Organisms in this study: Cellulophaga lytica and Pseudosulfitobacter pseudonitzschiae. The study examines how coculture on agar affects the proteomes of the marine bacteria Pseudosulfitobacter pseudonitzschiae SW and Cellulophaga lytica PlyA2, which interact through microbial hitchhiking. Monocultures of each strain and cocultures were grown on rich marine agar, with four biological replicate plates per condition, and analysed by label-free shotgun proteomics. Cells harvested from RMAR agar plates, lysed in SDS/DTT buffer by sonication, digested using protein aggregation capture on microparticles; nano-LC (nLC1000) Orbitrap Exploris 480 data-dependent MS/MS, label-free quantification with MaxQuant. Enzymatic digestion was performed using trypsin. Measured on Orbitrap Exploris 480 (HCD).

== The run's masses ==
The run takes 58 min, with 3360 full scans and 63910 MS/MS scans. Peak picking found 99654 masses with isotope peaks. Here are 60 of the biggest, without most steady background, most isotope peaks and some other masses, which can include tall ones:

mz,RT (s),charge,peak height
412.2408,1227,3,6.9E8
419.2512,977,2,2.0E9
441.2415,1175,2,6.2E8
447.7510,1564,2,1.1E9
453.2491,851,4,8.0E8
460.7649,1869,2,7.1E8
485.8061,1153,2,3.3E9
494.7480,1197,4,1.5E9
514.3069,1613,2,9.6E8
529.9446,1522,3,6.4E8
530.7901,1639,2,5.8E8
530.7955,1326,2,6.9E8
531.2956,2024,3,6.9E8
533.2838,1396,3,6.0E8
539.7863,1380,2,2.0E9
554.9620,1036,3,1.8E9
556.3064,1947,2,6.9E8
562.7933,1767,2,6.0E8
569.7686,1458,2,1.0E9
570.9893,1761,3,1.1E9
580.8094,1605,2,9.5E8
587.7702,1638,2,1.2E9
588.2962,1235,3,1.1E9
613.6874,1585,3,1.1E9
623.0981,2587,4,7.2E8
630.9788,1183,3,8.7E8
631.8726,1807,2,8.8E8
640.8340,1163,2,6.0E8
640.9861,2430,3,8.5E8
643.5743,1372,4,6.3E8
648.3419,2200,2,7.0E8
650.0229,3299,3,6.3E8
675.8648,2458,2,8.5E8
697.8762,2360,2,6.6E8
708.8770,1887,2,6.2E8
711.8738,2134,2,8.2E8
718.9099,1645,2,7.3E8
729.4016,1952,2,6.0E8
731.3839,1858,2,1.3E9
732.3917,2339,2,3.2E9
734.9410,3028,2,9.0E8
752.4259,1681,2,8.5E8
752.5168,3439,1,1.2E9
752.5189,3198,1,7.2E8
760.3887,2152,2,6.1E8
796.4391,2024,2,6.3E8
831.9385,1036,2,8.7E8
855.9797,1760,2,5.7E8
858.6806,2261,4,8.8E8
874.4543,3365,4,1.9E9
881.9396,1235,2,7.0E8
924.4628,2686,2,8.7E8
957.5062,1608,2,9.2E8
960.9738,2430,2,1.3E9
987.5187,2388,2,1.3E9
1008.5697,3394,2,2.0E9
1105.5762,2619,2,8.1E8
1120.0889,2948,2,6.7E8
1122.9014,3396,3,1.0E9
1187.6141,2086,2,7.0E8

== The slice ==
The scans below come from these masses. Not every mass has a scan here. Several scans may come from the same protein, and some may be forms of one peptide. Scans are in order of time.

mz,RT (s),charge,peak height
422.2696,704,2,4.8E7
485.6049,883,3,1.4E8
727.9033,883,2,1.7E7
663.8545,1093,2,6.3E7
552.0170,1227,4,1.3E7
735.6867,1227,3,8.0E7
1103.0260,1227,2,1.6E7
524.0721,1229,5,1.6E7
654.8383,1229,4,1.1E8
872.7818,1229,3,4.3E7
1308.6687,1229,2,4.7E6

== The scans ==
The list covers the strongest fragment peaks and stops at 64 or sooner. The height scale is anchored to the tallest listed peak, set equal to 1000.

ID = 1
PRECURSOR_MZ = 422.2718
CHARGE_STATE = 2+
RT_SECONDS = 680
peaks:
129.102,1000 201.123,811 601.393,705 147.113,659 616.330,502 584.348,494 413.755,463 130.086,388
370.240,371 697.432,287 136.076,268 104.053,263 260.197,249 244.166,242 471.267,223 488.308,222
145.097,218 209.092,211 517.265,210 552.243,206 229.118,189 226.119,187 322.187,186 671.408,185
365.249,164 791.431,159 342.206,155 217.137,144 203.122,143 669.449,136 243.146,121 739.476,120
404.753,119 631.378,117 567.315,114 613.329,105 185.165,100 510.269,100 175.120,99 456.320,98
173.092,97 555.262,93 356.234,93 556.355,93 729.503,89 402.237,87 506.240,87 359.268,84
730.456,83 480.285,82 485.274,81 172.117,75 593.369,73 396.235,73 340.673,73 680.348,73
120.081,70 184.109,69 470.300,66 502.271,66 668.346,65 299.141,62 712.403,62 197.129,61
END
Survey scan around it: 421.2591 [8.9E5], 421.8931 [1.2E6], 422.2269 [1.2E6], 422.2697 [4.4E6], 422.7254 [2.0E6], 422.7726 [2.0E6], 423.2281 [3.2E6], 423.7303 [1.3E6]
Fragment ions: 147.113 is y1 +K | 260.197 is y2 +I | 359.268 is y3 +V | 488.308 is y4 +E | 601.393 is y5 +I | 365.249 is y6++ +K | 243.146 is b2 +NK | 356.234 is b3 +I | 485.274 is b4 +E | 584.348 is b5 +V | 697.432 is b6 +I | 129.102 is y1-H2O | 130.086 is y1-NH3 | 470.300 is y4-H2O | 226.119 is b2-NH3 | 567.315 is b5-NH3 | 413.755 is precursor-NH3++ | 342.206 is int(IEV)
Interpretation: NKIEVIK
Chance of being right: 99%

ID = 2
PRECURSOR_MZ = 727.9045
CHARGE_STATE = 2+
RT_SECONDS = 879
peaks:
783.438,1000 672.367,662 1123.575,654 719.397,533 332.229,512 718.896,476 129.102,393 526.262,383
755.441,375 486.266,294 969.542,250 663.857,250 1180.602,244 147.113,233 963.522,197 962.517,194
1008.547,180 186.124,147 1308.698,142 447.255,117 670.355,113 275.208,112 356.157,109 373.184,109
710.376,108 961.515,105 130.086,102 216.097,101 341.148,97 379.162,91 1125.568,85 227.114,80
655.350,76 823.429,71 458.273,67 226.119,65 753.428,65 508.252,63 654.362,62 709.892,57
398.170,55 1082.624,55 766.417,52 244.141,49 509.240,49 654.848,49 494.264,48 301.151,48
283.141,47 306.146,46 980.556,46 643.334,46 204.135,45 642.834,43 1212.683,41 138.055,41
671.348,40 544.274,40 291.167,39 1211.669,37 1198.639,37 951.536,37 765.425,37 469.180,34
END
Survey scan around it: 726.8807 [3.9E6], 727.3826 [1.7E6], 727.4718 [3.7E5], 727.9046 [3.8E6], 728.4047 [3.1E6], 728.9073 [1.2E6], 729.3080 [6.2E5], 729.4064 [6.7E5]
Fragment ions: 147.113 is y1 +K | 275.208 is y2 +K | 332.229 is y3 +G | 447.255 is y4 +D | 672.367 is y6 +PQ | 969.542 is y9 +PSL | 1082.624 is y10 +L | 1211.669 is y11 +E | 244.141 is b2 +SR | 373.184 is b3 +E | 486.266 is b4 +L | 670.355 is b6 +PS | 783.438 is b7 +L | 1008.547 is b9 +PQ | 1123.575 is b10 +D | 1180.602 is b11 +G | 1308.698 is b12 +K | 654.848 is b12++ | 129.102 is y1-H2O | 130.086 is y1-NH3 | 654.362 is y6-H2O | 655.350 is y6-NH3 | 951.536 is y9-H2O | 227.114 is b2-NH3 | 356.157 is b3-NH3 | 765.425 is b7-H2O | 766.417 is b7-NH3 | 458.273 is a4 | 755.441 is a7 | 980.556 is a9 | 718.896 is precursor-H2O++ | 719.397 is precursor-NH3++ | 186.124 is int(GK) | 226.119 is int(PQ) | 301.151 is int(DGK) | 341.148 is int(PQD) | 398.170 is int(PQDG) | 526.262 is int(PQDGK)
Interpretation: SRELPSLPQDGKK
Chance of being right: 99%

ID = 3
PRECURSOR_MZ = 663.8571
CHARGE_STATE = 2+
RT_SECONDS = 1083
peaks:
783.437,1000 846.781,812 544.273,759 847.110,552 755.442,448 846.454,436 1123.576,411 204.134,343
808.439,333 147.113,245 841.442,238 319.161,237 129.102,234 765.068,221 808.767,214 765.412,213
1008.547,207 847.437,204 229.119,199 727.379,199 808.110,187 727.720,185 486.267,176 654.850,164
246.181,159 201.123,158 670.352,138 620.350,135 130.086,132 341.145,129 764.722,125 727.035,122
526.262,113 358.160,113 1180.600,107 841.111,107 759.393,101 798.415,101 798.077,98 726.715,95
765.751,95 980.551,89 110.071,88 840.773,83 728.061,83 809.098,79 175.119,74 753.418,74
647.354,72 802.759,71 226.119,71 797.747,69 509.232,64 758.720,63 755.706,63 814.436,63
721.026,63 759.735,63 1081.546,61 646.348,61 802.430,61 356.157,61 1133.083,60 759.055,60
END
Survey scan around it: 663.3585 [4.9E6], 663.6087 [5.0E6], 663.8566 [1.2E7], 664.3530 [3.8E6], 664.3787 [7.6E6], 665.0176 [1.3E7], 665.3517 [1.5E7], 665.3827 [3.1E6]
Relative to scan 2, the neutral mass is about 128.09 Da lighter. Recurring here: scan 2's b4, b6, b7, b9, b10, b11 and y1. Shifted by that mass: scan 2's y3 to 204.134 (y2 here), y4 to 319.161 (y3 here), y6 to 544.273 (y5 here), y9 to 841.442 (y8 here).
Fragment ions: 147.113 is y1 +K | 204.134 is y2 +G | 319.161 is y3 +D | 544.273 is y5 +PQ | 841.442 is y8 +PSL | 486.267 is b4 | 670.352 is b6 +PS | 783.437 is b7 +L | 1008.547 is b9 +PQ | 1123.576 is b10 +D | 1180.600 is b11 +G | 129.102 is y1-H2O | 130.086 is y1-NH3 | 526.262 is y5-H2O | 356.157 is b3-NH3 | 755.442 is a7 | 980.551 is a9 | 654.850 is precursor-H2O++ | 341.145 is int(PQD)
Interpretation: SRELPSLPQDGK
Chance of being right: 99%

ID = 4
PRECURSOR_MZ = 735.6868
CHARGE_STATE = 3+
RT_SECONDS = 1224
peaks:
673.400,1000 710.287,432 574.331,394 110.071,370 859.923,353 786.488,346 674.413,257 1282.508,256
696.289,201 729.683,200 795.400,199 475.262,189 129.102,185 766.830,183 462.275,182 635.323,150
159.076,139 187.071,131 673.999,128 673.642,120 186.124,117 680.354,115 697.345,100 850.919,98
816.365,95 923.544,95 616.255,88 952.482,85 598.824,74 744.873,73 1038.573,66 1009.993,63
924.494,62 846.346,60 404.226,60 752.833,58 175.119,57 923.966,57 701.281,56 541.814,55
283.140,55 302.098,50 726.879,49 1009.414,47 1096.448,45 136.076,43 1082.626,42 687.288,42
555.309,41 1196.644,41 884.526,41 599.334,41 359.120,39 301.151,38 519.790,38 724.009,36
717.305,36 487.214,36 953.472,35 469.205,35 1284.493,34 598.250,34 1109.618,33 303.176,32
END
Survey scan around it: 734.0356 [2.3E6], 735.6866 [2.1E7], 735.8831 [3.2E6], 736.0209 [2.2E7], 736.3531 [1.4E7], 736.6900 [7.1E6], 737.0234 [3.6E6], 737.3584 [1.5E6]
Fragment ions: 175.119 is y1 +R | 303.176 is y3 +GA | 404.226 is y4 +T | 475.262 is y5 +A | 574.331 is y6 +V | 673.400 is y7 +V | 786.488 is y8 +I | 923.544 is y9 +H | 462.275 is y9++ | 1038.573 is y10 +D | 519.790 is y10++ | 555.309 is y11++ +A | 1196.644 is y12 +S | 598.824 is y12++ | 680.354 is y13++ +Y | 744.873 is y14++ +E | 795.400 is y15++ +T | 859.923 is y16++ +E | 923.966 is y17++ +K | 952.482 is y18++ +G | 635.323 is y18+++ | 1009.993 is y19++ +D | 697.345 is y20+++ +A | 187.071 is b2 +DA | 302.098 is b3 +D | 359.120 is b4 +G | 487.214 is b5 +K | 616.255 is b6 +E | 717.305 is b7 +T | 846.346 is b8 +E | 1009.414 is b9 +Y | 1096.448 is b10 +S | 1282.508 is b12 +AD | 710.287 is b13++ +H | 766.830 is b14++ +I | 816.365 is b15++ +V | 850.919 is y16-H2O++ | 469.205 is b5-H2O | 598.250 is b6-H2O | 701.281 is b13-H2O++ | 159.076 is a2 | 729.683 is precursor-H2O+++ | 186.124 is int(GK) | 301.151 is int(DGK) | 110.071 is immonium H | 136.076 is immonium Y
Interpretation: DADGKETEYSADHIVVATGAR
Chance of being right: 99%

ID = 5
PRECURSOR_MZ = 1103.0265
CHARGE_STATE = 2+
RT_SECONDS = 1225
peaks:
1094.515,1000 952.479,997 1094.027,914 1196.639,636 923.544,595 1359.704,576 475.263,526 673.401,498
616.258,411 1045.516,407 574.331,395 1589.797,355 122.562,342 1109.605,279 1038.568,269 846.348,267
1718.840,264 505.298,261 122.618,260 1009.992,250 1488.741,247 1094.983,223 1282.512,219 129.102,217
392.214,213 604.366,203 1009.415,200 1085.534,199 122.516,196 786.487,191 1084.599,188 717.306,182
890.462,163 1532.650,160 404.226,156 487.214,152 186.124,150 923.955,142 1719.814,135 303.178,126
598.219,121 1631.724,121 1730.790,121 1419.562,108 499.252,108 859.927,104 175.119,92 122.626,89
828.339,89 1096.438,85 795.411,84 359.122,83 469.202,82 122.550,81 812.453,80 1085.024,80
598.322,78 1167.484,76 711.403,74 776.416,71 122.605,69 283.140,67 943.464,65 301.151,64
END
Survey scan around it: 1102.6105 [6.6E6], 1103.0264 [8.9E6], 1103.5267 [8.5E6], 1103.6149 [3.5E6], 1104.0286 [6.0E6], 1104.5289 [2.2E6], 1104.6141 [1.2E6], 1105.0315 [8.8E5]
Same neutral mass as scan 4, in a different charge state and at about the same time. Shared peaks include scan 4's y8, y9, y10, y12, y15++, y16++, y18++ and y19++.
Fragment ions: 175.119 is y1 +R | 303.178 is y3 +GA | 404.226 is y4 +T | 475.263 is y5 +A | 574.331 is y6 +V | 673.401 is y7 +V | 786.487 is y8 +I | 923.544 is y9 +H | 1038.568 is y10 +D | 1109.605 is y11 +A | 1196.639 is y12 +S | 1359.704 is y13 +Y | 1488.741 is y14 +E | 1589.797 is y15 +T | 795.411 is y15++ | 1718.840 is y16 +E | 859.927 is y16++ | 952.479 is y18++ +GK | 1009.992 is y19++ +D | 1045.516 is y20++ +A | 359.122 is b4 | 487.214 is b5 +K | 616.258 is b6 +E | 717.306 is b7 +T | 846.348 is b8 +E | 1009.415 is b9 +Y | 1096.438 is b10 +S | 1167.484 is b11 +A | 1282.512 is b12 +D | 1419.562 is b13 +H | 1532.650 is b14 +I | 1631.724 is b15 +V | 1730.790 is b16 +V | 943.464 is y18-H2O++ | 469.202 is b5-H2O | 828.339 is b8-H2O | 1094.027 is precursor-H2O++ | 1094.515 is precursor-NH3++ | 186.124 is int(GK) | 301.151 is int(DGK)
Interpretation: DADGKETEYSADHIVVATGAR
Chance of being right: 99%

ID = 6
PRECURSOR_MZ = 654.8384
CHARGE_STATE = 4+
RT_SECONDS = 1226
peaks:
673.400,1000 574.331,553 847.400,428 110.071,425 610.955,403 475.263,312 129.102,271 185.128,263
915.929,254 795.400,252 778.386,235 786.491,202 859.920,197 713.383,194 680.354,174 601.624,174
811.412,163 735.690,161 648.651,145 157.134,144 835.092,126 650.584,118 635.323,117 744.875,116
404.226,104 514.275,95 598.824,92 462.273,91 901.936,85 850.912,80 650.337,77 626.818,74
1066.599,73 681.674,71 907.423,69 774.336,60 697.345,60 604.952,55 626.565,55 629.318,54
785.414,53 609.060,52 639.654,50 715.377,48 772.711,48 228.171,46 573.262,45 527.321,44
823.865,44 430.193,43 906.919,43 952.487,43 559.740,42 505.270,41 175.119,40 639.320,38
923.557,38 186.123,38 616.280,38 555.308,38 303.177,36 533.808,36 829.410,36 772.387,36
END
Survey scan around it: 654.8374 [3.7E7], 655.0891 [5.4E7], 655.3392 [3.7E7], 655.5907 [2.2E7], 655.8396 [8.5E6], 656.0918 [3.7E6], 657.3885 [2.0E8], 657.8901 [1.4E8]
Against scan 4, this peptide measures about 411.29 Da heavier. The peaks in common include that scan's y12++, y13++, y14++, y15++, y16++, y18++, y18+++ and y20+++. Shifted by that mass, divided by the ion's charge: scan 4's b3 to 713.383 (b7 here), b13++ to 915.929 (b17++ here).
Fragment ions: 175.119 is y1 +R | 303.177 is y3 +GA | 404.226 is y4 +T | 475.263 is y5 +A | 574.331 is y6 +V | 673.400 is y7 +V | 786.491 is y8 +I | 462.273 is y9++ +H | 555.308 is y11++ +AD | 598.824 is y12++ +S | 680.354 is y13++ +Y | 744.875 is y14++ +E | 795.400 is y15++ +T | 859.920 is y16++ +E | 952.487 is y18++ +GK | 635.323 is y18+++ | 697.345 is y20+++ +AD | 735.690 is y21+++ +D | 778.386 is y22+++ +K | 811.412 is y23+++ +V | 835.092 is y24+++ +A | 626.565 is y24++++ | 185.128 is b2 +IA | 527.321 is b5 +VKD | 713.383 is b7 +AD | 514.275 is b10++ +GKE | 629.318 is b12++ +TE | 847.400 is b16++ | 915.929 is b17++ +H | 610.955 is b17+++ | 648.651 is b18+++ +I | 681.674 is b19+++ +V | 850.912 is y16-H2O++ | 505.270 is b10-H2O++ | 906.919 is b17-H2O++ | 907.423 is b17-NH3++ | 157.134 is a2 | 650.337 is precursor-H2O++++ | 650.584 is precursor-NH3++++ | 186.123 is int(GK) | 228.171 is int(VK) | 430.193 is int(KDAD) | 110.071 is immonium H | 626.818 is y24++++ 13C
Interpretation: IAVKDADGKETEYSADHIVVATGAR
Chance of being right: 99%

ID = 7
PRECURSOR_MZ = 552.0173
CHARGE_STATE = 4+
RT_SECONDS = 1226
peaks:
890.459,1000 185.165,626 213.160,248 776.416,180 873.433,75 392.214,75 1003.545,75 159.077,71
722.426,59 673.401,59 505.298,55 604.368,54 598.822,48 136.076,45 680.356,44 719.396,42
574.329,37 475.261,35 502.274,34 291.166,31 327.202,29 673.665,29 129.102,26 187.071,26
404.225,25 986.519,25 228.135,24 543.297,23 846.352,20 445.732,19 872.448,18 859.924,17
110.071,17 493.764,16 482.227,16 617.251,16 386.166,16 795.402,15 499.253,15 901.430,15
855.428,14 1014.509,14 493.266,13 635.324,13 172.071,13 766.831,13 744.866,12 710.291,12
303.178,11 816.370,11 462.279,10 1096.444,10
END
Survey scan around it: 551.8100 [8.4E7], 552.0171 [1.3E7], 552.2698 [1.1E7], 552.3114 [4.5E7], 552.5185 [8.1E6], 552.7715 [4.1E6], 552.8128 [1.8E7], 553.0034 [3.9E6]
The same neutral mass as scan 4, at another charge and at about the same time. The peaks in common include that scan's y7, y9++, y12++, y13++, y14++, y15++, y16++ and y18+++.
Fragment ions: 303.178 is y3 +GAR | 404.225 is y4 +T | 475.261 is y5 +A | 574.329 is y6 +V | 673.401 is y7 +V | 462.279 is y9++ +HI | 598.822 is y12++ +SAD | 680.356 is y13++ +Y | 744.866 is y14++ +E | 795.402 is y15++ +T | 859.924 is y16++ +E | 635.324 is y18+++ +GK | 673.665 is y19+++ +D | 187.071 is b2 +DA | 846.352 is b8 | 1096.444 is b10 +YS | 710.291 is b13++ +ADH | 766.831 is b14++ +I | 816.370 is b15++ +V | 901.430 is b17++ +VA | 159.077 is a2 | 110.071 is immonium H | 136.076 is immonium Y
Interpretation: DADGKETEYSADHIVVATGAR
Chance of being right: 99%
Looks chimeric with: VINGDVLTGSK (2+), giving 213.160 is b2 | 291.166 is y3 | 327.202 is b3 | 392.214 is y4 | 499.253 is b5 | 505.298 is y5 | 604.368 is y6 | 719.396 is y7 | 776.416 is y8 | 890.459 is y9 | 1003.545 is y10

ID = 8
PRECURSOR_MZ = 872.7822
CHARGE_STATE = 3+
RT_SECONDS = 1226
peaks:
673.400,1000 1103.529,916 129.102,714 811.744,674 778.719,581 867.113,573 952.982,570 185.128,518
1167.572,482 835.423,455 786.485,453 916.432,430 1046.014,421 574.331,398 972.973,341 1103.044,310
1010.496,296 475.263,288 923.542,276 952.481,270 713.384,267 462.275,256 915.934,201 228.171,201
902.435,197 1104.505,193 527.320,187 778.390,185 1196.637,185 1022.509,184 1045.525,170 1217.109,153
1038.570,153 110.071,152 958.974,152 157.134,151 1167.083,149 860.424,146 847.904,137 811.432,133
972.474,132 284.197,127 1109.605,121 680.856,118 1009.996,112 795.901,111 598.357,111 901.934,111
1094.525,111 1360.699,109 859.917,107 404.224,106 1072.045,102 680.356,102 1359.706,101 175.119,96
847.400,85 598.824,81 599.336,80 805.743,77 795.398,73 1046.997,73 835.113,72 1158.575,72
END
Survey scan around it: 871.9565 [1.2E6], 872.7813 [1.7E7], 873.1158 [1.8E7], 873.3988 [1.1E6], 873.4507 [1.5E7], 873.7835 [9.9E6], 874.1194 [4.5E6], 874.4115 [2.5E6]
The same neutral mass as scan 6, in a different charge state and at about the same time. Shared peaks include that scan's y8, y9++, y12++, y13++, y15++, y16++, y18++ and y22+++.
Fragment ions: 175.119 is y1 +R | 404.224 is y4 +TGA | 475.263 is y5 +A | 574.331 is y6 +V | 673.400 is y7 +V | 786.485 is y8 +I | 923.542 is y9 +H | 462.275 is y9++ | 1038.570 is y10 +D | 1109.605 is y11 +A | 1196.637 is y12 +S | 598.824 is y12++ | 1359.706 is y13 +Y | 680.356 is y13++ | 795.398 is y15++ +TE | 859.917 is y16++ +E | 952.481 is y18++ +GK | 1009.996 is y19++ +D | 1167.083 is y22++ +KDA | 778.390 is y22+++ | 185.128 is b2 +IA | 284.197 is b3 +V | 527.320 is b5 +KD | 598.357 is b6 +A | 713.384 is b7 +D | 847.400 is b16++ | 915.934 is b17++ +H | 972.474 is b18++ +I | 157.134 is a2 | 867.113 is precursor-NH3+++ | 228.171 is int(VK) | 110.071 is immonium H | 680.856 is y13++ 13C | 795.901 is y15++ 13C | 847.904 is b16++ 13C | 860.424 is y16++ 13C | 916.432 is b17++ 13C | 952.982 is y18++ 13C | 1360.699 is y13 13C
Interpretation: IAVKDADGKETEYSADHIVVATGAR
Chance of being right: 99%

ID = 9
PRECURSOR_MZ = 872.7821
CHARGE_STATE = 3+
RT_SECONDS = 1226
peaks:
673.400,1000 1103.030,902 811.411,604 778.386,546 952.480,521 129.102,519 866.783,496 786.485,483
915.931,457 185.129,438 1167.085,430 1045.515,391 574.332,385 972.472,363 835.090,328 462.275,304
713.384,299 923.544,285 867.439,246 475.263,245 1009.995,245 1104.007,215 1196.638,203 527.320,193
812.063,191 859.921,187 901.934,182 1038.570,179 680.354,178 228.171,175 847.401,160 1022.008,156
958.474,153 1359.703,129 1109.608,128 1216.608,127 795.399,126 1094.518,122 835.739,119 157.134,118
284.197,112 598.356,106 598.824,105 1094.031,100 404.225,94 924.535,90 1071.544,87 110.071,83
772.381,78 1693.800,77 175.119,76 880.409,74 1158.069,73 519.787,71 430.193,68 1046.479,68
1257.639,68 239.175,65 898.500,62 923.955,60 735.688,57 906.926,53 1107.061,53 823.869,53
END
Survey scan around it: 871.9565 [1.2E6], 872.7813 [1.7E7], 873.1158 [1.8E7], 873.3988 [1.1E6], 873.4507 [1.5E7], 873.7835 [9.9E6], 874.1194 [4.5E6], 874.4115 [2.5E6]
The same neutral mass as scan 6, in a different charge state and at about the same time. Shared peaks include that scan's y12++, y13++, y15++, y16++, y18++, y22+++, y23+++ and y24+++.
Fragment ions: 175.119 is y1 +R | 404.225 is y4 +TGA | 475.263 is y5 +A | 574.332 is y6 +V | 673.400 is y7 +V | 786.485 is y8 +I | 923.544 is y9 +H | 462.275 is y9++ | 1038.570 is y10 +D | 519.787 is y10++ | 1109.608 is y11 +A | 1196.638 is y12 +S | 598.824 is y12++ | 1359.703 is y13 +Y | 680.354 is y13++ | 795.399 is y15++ +TE | 859.921 is y16++ +E | 952.480 is y18++ +GK | 1009.995 is y19++ +D | 1045.515 is y20++ +A | 1103.030 is y21++ +D | 778.386 is y22+++ +K | 1216.608 is y23++ +V | 811.411 is y23+++ | 835.090 is y24+++ +A | 185.129 is b2 +IA | 284.197 is b3 +V | 527.320 is b5 +KD | 598.356 is b6 +A | 713.384 is b7 +D | 898.500 is b9 +GK | 1257.639 is b12 +ETE | 1693.800 is b16 | 847.401 is b16++ | 915.931 is b17++ +H | 972.472 is b18++ +I | 1022.008 is b19++ +V | 1071.544 is b20++ +V | 1107.061 is b21++ +A | 1094.031 is y21-H2O++ | 1094.518 is y21-NH3++ | 1158.069 is y22-H2O++ | 906.926 is b17-H2O++ | 157.134 is a2 | 866.783 is precursor-H2O+++ | 228.171 is int(VK) | 430.193 is int(KDAD) | 110.071 is immonium H
Interpretation: IAVKDADGKETEYSADHIVVATGAR
Chance of being right: 99%

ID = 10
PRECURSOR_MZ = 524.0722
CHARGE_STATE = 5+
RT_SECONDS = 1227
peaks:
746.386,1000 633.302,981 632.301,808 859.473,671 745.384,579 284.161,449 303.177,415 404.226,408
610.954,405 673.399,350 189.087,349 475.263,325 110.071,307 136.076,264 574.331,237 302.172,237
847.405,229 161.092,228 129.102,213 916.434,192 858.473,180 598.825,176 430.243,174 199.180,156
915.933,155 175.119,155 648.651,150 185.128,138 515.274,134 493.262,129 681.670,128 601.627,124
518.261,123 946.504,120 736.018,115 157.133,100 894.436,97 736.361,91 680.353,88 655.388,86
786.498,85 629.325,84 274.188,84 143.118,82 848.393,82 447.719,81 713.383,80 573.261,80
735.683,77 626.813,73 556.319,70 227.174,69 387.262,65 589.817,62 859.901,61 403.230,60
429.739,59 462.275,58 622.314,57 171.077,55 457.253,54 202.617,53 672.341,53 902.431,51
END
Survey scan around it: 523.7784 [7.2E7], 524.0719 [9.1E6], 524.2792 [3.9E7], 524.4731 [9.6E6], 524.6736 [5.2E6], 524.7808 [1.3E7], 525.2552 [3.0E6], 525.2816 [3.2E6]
The same neutral mass as scan 6, at another charge and at about the same time. The peaks in common include scan 6's y4, y5, y6, y7, y9++, y12++, y13++ and y21+++.
Fragment ions: 175.119 is y1 +R | 303.177 is y3 +GA | 404.226 is y4 +T | 202.617 is y4++ | 475.263 is y5 +A | 574.331 is y6 +V | 673.399 is y7 +V | 462.275 is y9++ +HI | 598.825 is y12++ +SAD | 680.353 is y13++ +Y | 735.683 is y21+++ | 185.128 is b2 +IA | 713.383 is b7 | 629.325 is b12++ | 847.405 is b16++ | 915.933 is b17++ +H | 610.954 is b17+++ | 648.651 is b18+++ +I | 681.670 is b19+++ +V | 457.253 is y5-H2O | 556.319 is y6-H2O | 655.388 is y7-H2O | 589.817 is y12-H2O++ | 736.361 is y14-NH3++ | 157.133 is a2 | 110.071 is immonium H | 136.076 is immonium Y | 736.018 is y21+++ 13C | 916.434 is b17++ 13C
Interpretation: IAVKDADGKETEYSADHIVVATGAR
Chance of being right: 99%
Looks chimeric with: TSLINDEVR (2+), giving 189.087 is b2 | 274.188 is y2 | 302.172 is b3 | 403.230 is y3 | 518.261 is y4 | 632.301 is y5 | 745.384 is y6 | 858.473 is y7

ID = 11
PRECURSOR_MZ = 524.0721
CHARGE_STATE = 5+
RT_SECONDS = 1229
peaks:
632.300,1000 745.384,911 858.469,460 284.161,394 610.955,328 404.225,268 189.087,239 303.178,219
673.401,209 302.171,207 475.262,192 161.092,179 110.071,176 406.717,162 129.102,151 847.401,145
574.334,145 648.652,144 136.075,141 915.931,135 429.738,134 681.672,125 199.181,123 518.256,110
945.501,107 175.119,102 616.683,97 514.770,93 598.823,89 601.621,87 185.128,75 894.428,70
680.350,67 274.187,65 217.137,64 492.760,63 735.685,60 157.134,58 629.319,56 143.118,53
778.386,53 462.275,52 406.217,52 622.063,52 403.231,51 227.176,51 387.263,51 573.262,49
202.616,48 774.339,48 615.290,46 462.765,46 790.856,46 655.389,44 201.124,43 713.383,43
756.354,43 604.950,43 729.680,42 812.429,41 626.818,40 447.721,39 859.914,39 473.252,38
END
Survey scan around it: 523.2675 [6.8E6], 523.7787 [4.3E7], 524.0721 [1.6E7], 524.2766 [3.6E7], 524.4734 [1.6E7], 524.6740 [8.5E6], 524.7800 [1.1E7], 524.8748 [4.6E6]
The same neutral mass as scan 9, in a different charge state and at about the same time. Shared peaks include that scan's y5, y6, y7, y9++, y12++, y13++, y16++ and y22+++.
Fragment ions: 175.119 is y1 +R | 303.178 is y3 +GA | 404.225 is y4 +T | 202.616 is y4++ | 475.262 is y5 +A | 574.334 is y6 +V | 673.401 is y7 +V | 462.275 is y9++ +HI | 598.823 is y12++ +SAD | 680.350 is y13++ +Y | 859.914 is y16++ +ETE | 735.685 is y21+++ | 778.386 is y22+++ +K | 185.128 is b2 +IA | 713.383 is b7 | 629.319 is b12++ | 847.401 is b16++ | 915.931 is b17++ +H | 610.955 is b17+++ | 648.652 is b18+++ +I | 681.672 is b19+++ +V | 655.389 is y7-H2O | 157.134 is a2 | 110.071 is immonium H | 136.075 is immonium Y
Interpretation: IAVKDADGKETEYSADHIVVATGAR
Chance of being right: 99%
Looks chimeric with: TSLINDEVR (2+), giving 189.087 is b2 | 274.187 is y2 | 302.171 is b3 | 403.231 is y3 | 518.256 is y4 | 632.300 is y5 | 745.384 is y6 | 858.469 is y7 | 945.501 is y8

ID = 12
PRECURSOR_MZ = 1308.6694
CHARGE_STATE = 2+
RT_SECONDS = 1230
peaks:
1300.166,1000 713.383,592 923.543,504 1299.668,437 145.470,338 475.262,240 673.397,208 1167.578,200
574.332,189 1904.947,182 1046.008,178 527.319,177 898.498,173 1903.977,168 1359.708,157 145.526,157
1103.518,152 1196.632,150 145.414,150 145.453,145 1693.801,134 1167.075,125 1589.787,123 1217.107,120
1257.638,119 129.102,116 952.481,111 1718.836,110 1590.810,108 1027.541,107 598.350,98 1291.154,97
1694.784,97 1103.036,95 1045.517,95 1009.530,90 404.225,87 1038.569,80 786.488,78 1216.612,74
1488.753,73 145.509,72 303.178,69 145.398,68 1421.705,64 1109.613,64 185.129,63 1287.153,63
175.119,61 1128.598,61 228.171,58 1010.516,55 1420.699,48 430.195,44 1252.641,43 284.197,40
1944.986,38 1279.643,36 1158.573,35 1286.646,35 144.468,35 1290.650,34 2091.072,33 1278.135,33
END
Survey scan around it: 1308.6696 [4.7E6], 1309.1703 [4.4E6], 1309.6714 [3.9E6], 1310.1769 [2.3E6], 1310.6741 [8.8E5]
The same neutral mass as scan 11, in a different charge state and at about the same time. Shared peaks include scan 11's b2, b7, y1, y3, y4, y5, y6 and y7.
Fragment ions: 175.119 is y1 +R | 303.178 is y3 +GA | 404.225 is y4 +T | 475.262 is y5 +A | 574.332 is y6 +V | 673.397 is y7 +V | 786.488 is y8 +I | 923.543 is y9 +H | 1038.569 is y10 +D | 1109.613 is y11 +A | 1196.632 is y12 +S | 1359.708 is y13 +Y | 1488.753 is y14 +E | 1589.787 is y15 +T | 1718.836 is y16 +E | 1903.977 is y18 +GK | 952.481 is y18++ | 1045.517 is y20++ +AD | 1103.036 is y21++ +D | 1167.075 is y22++ +K | 1216.612 is y23++ +V | 185.129 is b2 +IA | 284.197 is b3 +V | 527.319 is b5 +KD | 598.350 is b6 +A | 713.383 is b7 +D | 898.498 is b9 +GK | 1027.541 is b10 +E | 1128.598 is b11 +T | 1257.638 is b12 +E | 1420.699 is b13 +Y | 1693.801 is b16 +SAD | 1158.573 is y22-NH3++ | 1009.530 is b10-H2O | 1010.516 is b10-NH3 | 1299.668 is precursor-H2O++ | 1300.166 is precursor-NH3++ | 228.171 is int(VK) | 430.195 is int(KDAD) | 1167.578 is y22++ 13C | 1217.107 is y23++ 13C | 1421.705 is b13 13C
Interpretation: IAVKDADGKETEYSADHIVVATGAR
Chance of being right: 99%

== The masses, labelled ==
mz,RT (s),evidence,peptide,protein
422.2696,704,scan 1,NKIEVIK,Dihydrolipoyl dehydrogenase (F0RGK3)
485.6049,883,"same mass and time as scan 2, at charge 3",SRELPSLPQDGKK,Dihydrolipoyl dehydrogenase (F0RGK3)
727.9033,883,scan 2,SRELPSLPQDGKK,Dihydrolipoyl dehydrogenase (F0RGK3)
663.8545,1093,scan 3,SRELPSLPQDGK,Dihydrolipoyl dehydrogenase (F0RGK3)
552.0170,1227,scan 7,DADGKETEYSADHIVVATGAR,Dihydrolipoyl dehydrogenase (F0RGK3)
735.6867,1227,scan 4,DADGKETEYSADHIVVATGAR,Dihydrolipoyl dehydrogenase (F0RGK3)
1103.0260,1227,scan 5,DADGKETEYSADHIVVATGAR,Dihydrolipoyl dehydrogenase (F0RGK3)
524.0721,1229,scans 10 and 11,IAVKDADGKETEYSADHIVVATGAR,Dihydrolipoyl dehydrogenase (F0RGK3)
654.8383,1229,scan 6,IAVKDADGKETEYSADHIVVATGAR,Dihydrolipoyl dehydrogenase (F0RGK3)
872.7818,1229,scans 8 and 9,IAVKDADGKETEYSADHIVVATGAR,Dihydrolipoyl dehydrogenase (F0RGK3)
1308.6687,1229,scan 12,IAVKDADGKETEYSADHIVVATGAR,Dihydrolipoyl dehydrogenase (F0RGK3)

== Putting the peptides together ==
- Scans 1, 2, 3, 4, 5, 6, 7, 8, 9, 10, 11 and 12: 5 peptides of Dihydrolipoyl dehydrogenase (Celly_0193, F0RGK3). These scans cover residues 104-110 and 121-158 of its 463 residues.